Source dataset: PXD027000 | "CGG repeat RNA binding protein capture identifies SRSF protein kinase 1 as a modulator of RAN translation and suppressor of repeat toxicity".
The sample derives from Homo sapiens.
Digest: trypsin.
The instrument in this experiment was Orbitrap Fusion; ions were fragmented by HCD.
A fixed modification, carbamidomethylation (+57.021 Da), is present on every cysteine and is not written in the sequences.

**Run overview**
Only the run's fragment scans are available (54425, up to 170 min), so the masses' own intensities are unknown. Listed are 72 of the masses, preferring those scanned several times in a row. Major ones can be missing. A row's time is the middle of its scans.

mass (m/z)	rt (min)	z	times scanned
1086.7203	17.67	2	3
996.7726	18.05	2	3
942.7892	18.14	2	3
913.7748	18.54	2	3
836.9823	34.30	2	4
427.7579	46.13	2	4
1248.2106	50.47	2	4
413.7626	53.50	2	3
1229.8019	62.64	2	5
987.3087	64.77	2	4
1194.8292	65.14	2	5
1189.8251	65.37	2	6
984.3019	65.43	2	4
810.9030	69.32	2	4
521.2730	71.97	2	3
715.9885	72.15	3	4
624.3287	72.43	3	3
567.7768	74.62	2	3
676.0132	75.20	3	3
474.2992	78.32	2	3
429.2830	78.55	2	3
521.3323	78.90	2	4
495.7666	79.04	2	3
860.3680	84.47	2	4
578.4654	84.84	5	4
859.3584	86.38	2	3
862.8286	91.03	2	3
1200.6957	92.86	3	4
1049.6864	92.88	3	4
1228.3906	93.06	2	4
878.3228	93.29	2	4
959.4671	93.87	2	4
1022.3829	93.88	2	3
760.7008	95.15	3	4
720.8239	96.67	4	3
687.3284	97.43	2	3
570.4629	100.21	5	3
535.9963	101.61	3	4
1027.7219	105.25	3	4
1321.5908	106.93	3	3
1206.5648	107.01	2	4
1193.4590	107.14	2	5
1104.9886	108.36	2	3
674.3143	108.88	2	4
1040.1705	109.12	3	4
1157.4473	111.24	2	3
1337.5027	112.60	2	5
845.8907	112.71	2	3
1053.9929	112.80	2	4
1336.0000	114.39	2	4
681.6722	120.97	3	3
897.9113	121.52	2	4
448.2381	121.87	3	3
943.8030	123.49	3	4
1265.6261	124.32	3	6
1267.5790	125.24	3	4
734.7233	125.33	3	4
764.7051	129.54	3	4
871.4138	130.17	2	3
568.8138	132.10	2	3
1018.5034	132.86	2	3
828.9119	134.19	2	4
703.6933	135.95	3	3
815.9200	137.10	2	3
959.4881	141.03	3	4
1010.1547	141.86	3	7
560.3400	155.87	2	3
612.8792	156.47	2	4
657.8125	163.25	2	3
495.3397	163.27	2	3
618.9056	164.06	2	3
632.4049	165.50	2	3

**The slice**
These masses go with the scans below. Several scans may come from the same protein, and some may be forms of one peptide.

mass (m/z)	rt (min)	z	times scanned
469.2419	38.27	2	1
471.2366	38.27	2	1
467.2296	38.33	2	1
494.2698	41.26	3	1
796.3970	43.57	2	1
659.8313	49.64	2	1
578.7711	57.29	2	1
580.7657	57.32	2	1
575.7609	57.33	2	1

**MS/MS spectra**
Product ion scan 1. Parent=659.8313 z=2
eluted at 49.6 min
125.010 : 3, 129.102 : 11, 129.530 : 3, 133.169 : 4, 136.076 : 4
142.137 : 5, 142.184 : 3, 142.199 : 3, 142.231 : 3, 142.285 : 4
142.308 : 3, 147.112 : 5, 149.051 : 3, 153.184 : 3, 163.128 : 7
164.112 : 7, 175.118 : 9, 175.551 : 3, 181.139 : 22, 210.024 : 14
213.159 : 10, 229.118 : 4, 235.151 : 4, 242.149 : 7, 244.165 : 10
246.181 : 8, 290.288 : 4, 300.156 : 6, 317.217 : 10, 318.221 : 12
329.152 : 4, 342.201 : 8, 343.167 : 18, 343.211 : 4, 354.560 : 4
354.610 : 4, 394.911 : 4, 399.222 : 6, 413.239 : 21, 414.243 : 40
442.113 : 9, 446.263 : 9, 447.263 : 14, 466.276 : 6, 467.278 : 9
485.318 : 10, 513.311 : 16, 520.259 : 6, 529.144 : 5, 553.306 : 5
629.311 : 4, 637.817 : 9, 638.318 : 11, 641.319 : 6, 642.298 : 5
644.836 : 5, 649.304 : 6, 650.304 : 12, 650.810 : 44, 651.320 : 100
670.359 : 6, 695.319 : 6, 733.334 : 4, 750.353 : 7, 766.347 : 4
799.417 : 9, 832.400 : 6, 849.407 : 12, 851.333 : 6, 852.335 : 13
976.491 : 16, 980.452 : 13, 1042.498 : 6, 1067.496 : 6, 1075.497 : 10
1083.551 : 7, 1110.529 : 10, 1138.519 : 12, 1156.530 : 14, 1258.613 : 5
Candidate peptides: {"R(+6.02)NNEETVMSAR(+6.02)": "firm, 99%"}
From: Nuclear speckle splicing regulatory protein 1 (NSRP1, Q9H0G5)
Peak annotations: 163.128 is y1-H2O+ | 164.112 is y1-NH3+ | 181.139 is y1+ | 235.151 is y2-NH3+ | 520.259 is b4+ | 649.304 is b5+ | 651.320 is p-NH3++ | 670.359 is y6+ | 733.334 is b6-NH3+ | 750.353 is b6+ | 799.417 is y7+ | 832.400 is b7-NH3+ | 849.407 is b7+ | 980.452 is b8+ | 1042.498 is y9+ | 1067.496 is b9+ | 1110.529 is a10+ | 1138.519 is b10+ | 1156.530 is y10+

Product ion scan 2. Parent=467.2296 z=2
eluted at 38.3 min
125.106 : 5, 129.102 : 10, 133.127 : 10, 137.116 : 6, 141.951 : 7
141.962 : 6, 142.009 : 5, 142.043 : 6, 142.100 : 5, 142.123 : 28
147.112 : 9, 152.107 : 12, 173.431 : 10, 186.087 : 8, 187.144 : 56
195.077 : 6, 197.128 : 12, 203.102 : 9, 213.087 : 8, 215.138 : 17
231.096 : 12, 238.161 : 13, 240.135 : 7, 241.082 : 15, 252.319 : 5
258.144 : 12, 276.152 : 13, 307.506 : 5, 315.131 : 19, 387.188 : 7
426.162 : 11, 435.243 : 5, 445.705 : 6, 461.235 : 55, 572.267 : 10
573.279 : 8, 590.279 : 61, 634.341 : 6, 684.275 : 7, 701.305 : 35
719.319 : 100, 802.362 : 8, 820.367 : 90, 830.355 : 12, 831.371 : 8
Candidate peptides: {"LTEEGQEK": "firm, 99%"}
From: Nuclear speckle splicing regulatory protein 1 (NSRP1, Q9H0G5)
Peak annotations: 129.102 is y1-H2O+ | 147.112 is y1+ | 186.087 is int GQ | 187.144 is a2+ | 197.128 is b2-H2O+ | 203.102 is int TE-CO | 213.087 is int TE-H2O | 215.138 is b2+ | 231.096 is int TE | 258.144 is y2-H2O+ | 276.152 is y2+ | 315.131 is int EGQ | 387.188 is y3-NH3+ | 461.235 is y4+ | 572.267 is y5-H2O+ | 590.279 is y5+ | 701.305 is y6-H2O+ | 719.319 is y6+ | 802.362 is y7-H2O+ | 820.367 is y7+

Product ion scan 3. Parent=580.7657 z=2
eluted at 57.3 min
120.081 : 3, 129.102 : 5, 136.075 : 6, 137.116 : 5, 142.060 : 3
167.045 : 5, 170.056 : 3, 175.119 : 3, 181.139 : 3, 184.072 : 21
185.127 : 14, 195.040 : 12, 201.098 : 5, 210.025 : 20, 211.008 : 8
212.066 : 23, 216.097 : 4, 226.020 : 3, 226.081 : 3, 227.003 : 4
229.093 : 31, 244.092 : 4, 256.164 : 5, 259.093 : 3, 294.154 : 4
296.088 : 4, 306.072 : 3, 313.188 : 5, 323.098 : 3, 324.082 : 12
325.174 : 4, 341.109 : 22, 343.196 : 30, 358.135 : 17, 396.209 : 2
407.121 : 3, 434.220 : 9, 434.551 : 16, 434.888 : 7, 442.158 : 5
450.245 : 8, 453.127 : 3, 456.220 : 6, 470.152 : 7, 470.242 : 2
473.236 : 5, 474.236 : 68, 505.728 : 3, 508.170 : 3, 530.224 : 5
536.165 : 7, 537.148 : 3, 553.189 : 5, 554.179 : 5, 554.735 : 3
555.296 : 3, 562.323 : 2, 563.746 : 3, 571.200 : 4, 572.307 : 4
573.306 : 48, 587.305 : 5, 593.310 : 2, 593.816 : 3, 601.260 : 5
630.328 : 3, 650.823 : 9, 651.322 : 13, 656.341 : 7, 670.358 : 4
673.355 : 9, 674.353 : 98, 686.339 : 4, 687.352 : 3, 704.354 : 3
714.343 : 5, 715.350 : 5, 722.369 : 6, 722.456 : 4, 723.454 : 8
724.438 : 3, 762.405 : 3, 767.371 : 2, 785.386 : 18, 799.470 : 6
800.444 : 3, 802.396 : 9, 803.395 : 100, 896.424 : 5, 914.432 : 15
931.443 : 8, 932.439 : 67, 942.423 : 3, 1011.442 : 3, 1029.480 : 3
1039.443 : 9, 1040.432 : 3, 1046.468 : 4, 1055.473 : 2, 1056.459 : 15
Candidate peptides: {"NNEETVMSAR(+10.01)": "firm, 99%"}
From: Nuclear speckle splicing regulatory protein 1 (NSRP1, Q9H0G5)
Peak annotations: 185.127 is y1+ | 201.098 is a2+ | 212.066 is b2-NH3+ | 216.097 is int NE-CO | 226.081 is int NE-H2O | 229.093 is b2+ | 244.092 is int NE | 256.164 is y2+ | 259.093 is int EE | 341.109 is b3-NH3+ | 343.196 is y3+ | 358.135 is b3+ | 470.152 is b4-NH3+ | 474.236 is y4+ | 555.296 is y5-H2O+ | 571.200 is b5-NH3+ | 573.306 is y5+ | 656.341 is y6-H2O+ | 674.353 is y6+ | 785.386 is y7-H2O+ | 803.395 is y7+ | 914.432 is y8-H2O+ | 932.439 is y8+

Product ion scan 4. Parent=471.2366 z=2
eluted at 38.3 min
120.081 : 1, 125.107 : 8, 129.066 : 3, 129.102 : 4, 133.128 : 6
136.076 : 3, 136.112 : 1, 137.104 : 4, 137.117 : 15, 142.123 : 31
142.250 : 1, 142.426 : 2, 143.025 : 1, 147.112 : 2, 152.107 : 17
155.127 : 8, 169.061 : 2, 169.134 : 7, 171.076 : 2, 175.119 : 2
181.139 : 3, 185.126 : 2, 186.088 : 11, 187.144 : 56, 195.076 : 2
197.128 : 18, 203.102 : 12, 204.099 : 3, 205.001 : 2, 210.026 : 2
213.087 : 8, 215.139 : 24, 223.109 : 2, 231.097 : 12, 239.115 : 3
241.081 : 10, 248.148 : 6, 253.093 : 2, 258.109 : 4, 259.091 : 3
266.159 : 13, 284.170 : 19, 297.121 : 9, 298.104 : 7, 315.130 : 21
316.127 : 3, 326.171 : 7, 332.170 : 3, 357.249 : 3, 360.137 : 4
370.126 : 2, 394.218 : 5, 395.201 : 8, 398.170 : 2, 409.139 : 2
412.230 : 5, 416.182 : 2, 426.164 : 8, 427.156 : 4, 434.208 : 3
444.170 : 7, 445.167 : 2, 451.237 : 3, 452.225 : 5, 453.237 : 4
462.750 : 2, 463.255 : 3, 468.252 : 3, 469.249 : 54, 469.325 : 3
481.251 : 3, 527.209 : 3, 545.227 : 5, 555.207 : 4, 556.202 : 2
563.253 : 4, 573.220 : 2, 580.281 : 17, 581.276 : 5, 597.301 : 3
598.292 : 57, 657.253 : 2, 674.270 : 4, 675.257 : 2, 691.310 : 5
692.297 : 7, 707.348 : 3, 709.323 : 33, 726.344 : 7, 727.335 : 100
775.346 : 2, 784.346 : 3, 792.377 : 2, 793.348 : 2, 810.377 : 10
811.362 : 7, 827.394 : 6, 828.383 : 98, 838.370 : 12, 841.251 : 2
Compared with scan 2, this peptide measures about 8.01 Da heavier. The peaks in common include that scan's b2+. Moved by the same mass: scan 2's y1+ to 155.127, y2+ to 284.170, y4+ to 469.249, y5+ to 598.292, y6+ to 727.335.
Candidate peptides: {"LTEEGQEK(+8.01)": "firm, 99%"}
From: Nuclear speckle splicing regulatory protein 1 (NSRP1, Q9H0G5)
Peak annotations: 137.117 is y1-H2O+ | 155.127 is y1+ | 186.088 is int GQ | 187.144 is a2+ | 197.128 is b2-H2O+ | 203.102 is int TE-CO | 213.087 is int TE-H2O | 215.139 is b2+ | 231.097 is int TE | 241.081 is int EE-H2O | 258.109 is int QE | 259.091 is int EE | 266.159 is y2-H2O+ | 284.170 is y2+ | 297.121 is int EGQ-H2O | 315.130 is int EGQ | 326.171 is b3-H2O+ | 394.218 is y3-H2O+ | 395.201 is y3-NH3+ | 412.230 is y3+ | 444.170 is int EEGQ | 451.237 is y4-H2O+ | 452.225 is y4-NH3+ | 469.249 is y4+ | 580.281 is y5-H2O+ | 598.292 is y5+ | 709.323 is y6-H2O+ | 727.335 is y6+ | 810.377 is y7-H2O+ | 811.362 is y7-NH3+ | 828.383 is y7+

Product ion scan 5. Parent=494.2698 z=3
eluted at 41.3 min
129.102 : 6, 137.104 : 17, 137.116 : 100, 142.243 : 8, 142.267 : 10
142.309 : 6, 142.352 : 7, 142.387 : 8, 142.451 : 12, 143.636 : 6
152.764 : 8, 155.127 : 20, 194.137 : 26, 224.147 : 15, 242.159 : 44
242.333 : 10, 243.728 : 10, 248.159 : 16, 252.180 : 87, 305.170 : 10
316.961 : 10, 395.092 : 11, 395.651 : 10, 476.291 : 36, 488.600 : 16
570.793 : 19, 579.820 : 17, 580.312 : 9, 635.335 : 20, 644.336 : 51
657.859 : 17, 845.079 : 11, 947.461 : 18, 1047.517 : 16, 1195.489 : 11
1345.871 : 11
Candidate peptides: {"GK(+8.01)EQER(+10.01)PPEAVSK(+8.01)": "good, 90%"}
From: Nuclear speckle splicing regulatory protein 1 (NSRP1, Q9H0G5)
Peak annotations: 137.116 is y1-H2O+ | 155.127 is y1+ | 194.137 is b2+ | 224.147 is y2-H2O+ | 242.159 is y2+ | 305.170 is b3-H2O+ | 488.600 is p-NH3+++ | 570.793 is b10++ | 579.820 is y10++ | 635.335 is y11-H2O++ | 644.336 is y11++

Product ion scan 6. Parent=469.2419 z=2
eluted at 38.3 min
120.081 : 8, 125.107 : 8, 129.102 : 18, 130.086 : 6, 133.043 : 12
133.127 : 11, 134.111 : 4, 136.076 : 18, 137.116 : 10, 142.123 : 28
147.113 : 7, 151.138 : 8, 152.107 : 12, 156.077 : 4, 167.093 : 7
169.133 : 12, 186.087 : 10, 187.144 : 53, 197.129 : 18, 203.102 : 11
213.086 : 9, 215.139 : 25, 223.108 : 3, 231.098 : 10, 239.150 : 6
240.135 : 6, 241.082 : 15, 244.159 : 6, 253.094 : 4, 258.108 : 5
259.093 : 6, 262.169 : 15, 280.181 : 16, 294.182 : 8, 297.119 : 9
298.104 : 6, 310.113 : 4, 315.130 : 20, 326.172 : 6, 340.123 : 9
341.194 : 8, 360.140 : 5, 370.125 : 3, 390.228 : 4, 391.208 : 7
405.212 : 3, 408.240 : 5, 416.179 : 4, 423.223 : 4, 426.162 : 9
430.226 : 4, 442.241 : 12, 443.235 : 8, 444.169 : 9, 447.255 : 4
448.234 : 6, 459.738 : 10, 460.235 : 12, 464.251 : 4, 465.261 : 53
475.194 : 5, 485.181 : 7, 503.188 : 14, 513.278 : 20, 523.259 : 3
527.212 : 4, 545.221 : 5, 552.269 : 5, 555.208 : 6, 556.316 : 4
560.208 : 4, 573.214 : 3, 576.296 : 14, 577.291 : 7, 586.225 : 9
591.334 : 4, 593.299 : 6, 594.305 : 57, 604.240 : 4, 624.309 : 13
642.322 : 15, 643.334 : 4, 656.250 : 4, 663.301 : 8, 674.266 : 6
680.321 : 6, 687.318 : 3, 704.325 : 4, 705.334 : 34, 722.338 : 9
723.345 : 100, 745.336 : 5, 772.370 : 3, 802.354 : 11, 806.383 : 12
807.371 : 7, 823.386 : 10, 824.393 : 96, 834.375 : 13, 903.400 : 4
Relative to scan 2, the neutral mass is about 4.02 Da heavier. Shared peaks include that scan's b2+. Moved by the same mass: scan 2's y1+ to 151.138, y2+ to 280.181, y4+ to 465.261, y5+ to 594.305, y6+ to 723.345.
Candidate peptides: {"LTEEGQEK(+4.03)": "firm, 99%"}
From: Nuclear speckle splicing regulatory protein 1 (NSRP1, Q9H0G5)
Peak annotations: 133.127 is y1-H2O+ | 134.111 is y1-NH3+ | 151.138 is y1+ | 186.087 is int GQ | 187.144 is a2+ | 197.129 is b2-H2O+ | 203.102 is int TE-CO | 213.086 is int TE-H2O | 215.139 is b2+ | 231.098 is int TE | 241.082 is int EE-H2O | 258.108 is int QE | 259.093 is int EE | 262.169 is y2-H2O+ | 280.181 is y2+ | 297.119 is int EGQ-H2O | 315.130 is int EGQ | 326.172 is b3-H2O+ | 360.140 is int TEE | 390.228 is y3-H2O+ | 391.208 is y3-NH3+ | 408.240 is y3+ | 447.255 is y4-H2O+ | 448.234 is y4-NH3+ | 460.235 is p-H2O++ | 465.261 is y4+ | 576.296 is y5-H2O+ | 594.305 is y5+ | 705.334 is y6-H2O+ | 723.345 is y6+ | 806.383 is y7-H2O+ | 807.371 is y7-NH3+ | 824.393 is y7+

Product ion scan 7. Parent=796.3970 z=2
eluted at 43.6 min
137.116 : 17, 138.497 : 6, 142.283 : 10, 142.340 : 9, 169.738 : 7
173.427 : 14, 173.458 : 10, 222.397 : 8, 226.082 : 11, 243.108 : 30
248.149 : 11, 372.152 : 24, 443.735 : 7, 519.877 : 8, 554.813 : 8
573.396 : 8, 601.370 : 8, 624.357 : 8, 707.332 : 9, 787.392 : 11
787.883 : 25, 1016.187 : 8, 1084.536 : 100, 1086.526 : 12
Candidate peptides: {"NQEK(+8.01)PSNSESSLGAK(+8.01)": "tentative, 60%"}
From: Nuclear speckle splicing regulatory protein 1 (NSRP1, Q9H0G5), if the peptide is right
Peak annotations: 137.116 is y1-H2O+ | 226.082 is b2-NH3+ | 243.108 is b2+ | 372.152 is b3+ | 787.392 is p-H2O++ | 787.883 is p-NH3++ | 1084.536 is y11+

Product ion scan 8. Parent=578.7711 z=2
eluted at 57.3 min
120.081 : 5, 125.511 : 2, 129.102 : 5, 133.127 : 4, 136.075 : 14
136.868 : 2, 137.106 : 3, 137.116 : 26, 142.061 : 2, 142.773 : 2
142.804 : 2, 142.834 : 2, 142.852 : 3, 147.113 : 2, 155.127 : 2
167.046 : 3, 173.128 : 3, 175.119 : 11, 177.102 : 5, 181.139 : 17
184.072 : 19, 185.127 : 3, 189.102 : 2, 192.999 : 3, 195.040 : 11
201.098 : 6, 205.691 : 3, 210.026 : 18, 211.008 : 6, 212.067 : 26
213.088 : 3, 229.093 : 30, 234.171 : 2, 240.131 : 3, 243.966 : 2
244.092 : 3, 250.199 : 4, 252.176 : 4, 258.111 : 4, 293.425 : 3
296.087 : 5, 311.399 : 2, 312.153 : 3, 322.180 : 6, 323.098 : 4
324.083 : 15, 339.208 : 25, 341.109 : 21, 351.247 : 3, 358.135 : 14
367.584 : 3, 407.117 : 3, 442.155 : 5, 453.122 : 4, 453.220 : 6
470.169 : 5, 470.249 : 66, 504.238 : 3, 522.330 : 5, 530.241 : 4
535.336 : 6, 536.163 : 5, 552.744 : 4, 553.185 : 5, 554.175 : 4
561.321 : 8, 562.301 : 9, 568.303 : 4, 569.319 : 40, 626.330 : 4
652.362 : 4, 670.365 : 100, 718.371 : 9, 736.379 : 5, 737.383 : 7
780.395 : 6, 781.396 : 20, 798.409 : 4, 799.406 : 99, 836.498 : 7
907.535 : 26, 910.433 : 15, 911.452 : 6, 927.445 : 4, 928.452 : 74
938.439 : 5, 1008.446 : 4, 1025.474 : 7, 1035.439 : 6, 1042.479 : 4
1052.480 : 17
Against scan 1, the neutral mass is about 162.12 Da lighter. Recurring here: that scan's y1+, y6+ and y7+. Moved by the same mass: scan 1's b4+ to 358.135 (b3+ here).
Candidate peptides: {"NNEETVMSAR(+6.02)": "firm, 99%"}
From: Nuclear speckle splicing regulatory protein 1 (NSRP1, Q9H0G5)
Peak annotations: 181.139 is y1+ | 201.098 is a2+ | 212.067 is b2-NH3+ | 229.093 is b2+ | 244.092 is int NE | 252.176 is y2+ | 322.180 is y3-NH3+ | 339.208 is y3+ | 341.109 is b3-NH3+ | 358.135 is b3+ | 453.220 is y4-NH3+ | 470.249 is y4+ | 569.319 is y5+ | 652.362 is y6-H2O+ | 670.365 is y6+ | 781.396 is y7-H2O+ | 799.406 is y7+ | 910.433 is y8-H2O+ | 928.452 is y8+ | 1025.474 is y9-NH3+

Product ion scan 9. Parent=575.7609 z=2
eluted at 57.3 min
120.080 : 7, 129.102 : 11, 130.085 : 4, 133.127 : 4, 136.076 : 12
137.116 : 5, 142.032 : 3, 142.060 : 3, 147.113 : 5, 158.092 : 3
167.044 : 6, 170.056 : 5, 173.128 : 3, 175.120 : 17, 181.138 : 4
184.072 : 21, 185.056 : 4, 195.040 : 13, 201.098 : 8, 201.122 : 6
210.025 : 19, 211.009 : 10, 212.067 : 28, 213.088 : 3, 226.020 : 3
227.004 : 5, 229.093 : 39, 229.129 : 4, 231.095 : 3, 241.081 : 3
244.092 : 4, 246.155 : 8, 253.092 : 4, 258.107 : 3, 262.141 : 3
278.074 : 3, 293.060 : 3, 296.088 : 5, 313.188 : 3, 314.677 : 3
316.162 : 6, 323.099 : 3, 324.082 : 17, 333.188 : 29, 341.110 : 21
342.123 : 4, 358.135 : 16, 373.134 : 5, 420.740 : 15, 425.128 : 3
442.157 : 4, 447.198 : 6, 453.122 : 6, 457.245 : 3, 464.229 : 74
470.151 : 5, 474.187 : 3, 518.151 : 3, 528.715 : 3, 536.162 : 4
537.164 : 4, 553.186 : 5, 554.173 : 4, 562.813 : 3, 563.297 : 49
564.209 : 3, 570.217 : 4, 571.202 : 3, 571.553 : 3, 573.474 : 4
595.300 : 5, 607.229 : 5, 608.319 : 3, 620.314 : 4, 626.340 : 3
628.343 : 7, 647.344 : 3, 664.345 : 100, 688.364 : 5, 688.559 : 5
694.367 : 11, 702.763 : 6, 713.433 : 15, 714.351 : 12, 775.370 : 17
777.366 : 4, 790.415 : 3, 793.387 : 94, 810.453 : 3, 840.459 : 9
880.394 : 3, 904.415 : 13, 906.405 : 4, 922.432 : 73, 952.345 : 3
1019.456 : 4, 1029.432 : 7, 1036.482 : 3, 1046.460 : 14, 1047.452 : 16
Relative to scan 8, the neutral mass is about 6.02 Da lighter. The peaks in common include that scan's b2+ and b3+. Shifted by that mass: scan 8's y1+ to 175.120, y2+ to 246.155, y3+ to 333.188, y4+ to 464.229, y5+ to 563.297.
Candidate peptides: {"NNEETVMSAR": "firm, 99%"}
From: Nuclear speckle splicing regulatory protein 1 (NSRP1, Q9H0G5)
Peak annotations: 158.092 is y1-NH3+ | 173.128 is int TV-CO | 175.120 is y1+ | 201.098 is a2+ | 201.122 is int TV | 212.067 is b2-NH3+ | 229.093 is b2+ | 229.129 is y2-NH3+ | 244.092 is int NE | 246.155 is y2+ | 316.162 is y3-NH3+ | 333.188 is y3+ | 341.110 is b3-NH3+ | 358.135 is b3+ | 373.134 is int NEE | 447.198 is y4-NH3+ | 464.229 is y4+ | 470.151 is b4-NH3+ | 474.187 is int NEET | 563.297 is y5+ | 570.217 is b5-H2O+ | 571.202 is b5-NH3+ | 664.345 is y6+ | 775.370 is y7-H2O+ | 793.387 is y7+ | 904.415 is y8-H2O+ | 922.432 is y8+ | 1019.456 is y9-NH3+ | 1036.482 is y9+

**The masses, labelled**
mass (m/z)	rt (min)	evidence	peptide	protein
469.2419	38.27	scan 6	LTEEGQEK(+4.03)	NSRP1
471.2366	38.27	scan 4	LTEEGQEK(+8.01)	NSRP1
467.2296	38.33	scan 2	LTEEGQEK	NSRP1
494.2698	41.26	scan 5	GK(+8.01)EQER(+10.01)PPEAVSK(+8.01)	NSRP1
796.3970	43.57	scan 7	NQEK(+8.01)PSNSESSLGAK(+8.01) (uncertain)	NSRP1, if the peptide is right
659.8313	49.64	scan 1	R(+6.02)NNEETVMSAR(+6.02)	NSRP1
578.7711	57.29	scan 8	NNEETVMSAR(+6.02)	NSRP1
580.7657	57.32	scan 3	NNEETVMSAR(+10.01)	NSRP1
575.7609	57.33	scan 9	NNEETVMSAR	NSRP1

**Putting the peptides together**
- Scans 1, 2, 3, 4, 5, 6, 8 and 9: 4 peptides of Nuclear speckle splicing regulatory protein 1 (NSRP1, Q9H0G5). These scans cover residues 502-522 and 526-536 of its 558 residues. Scan 7 may belong here too.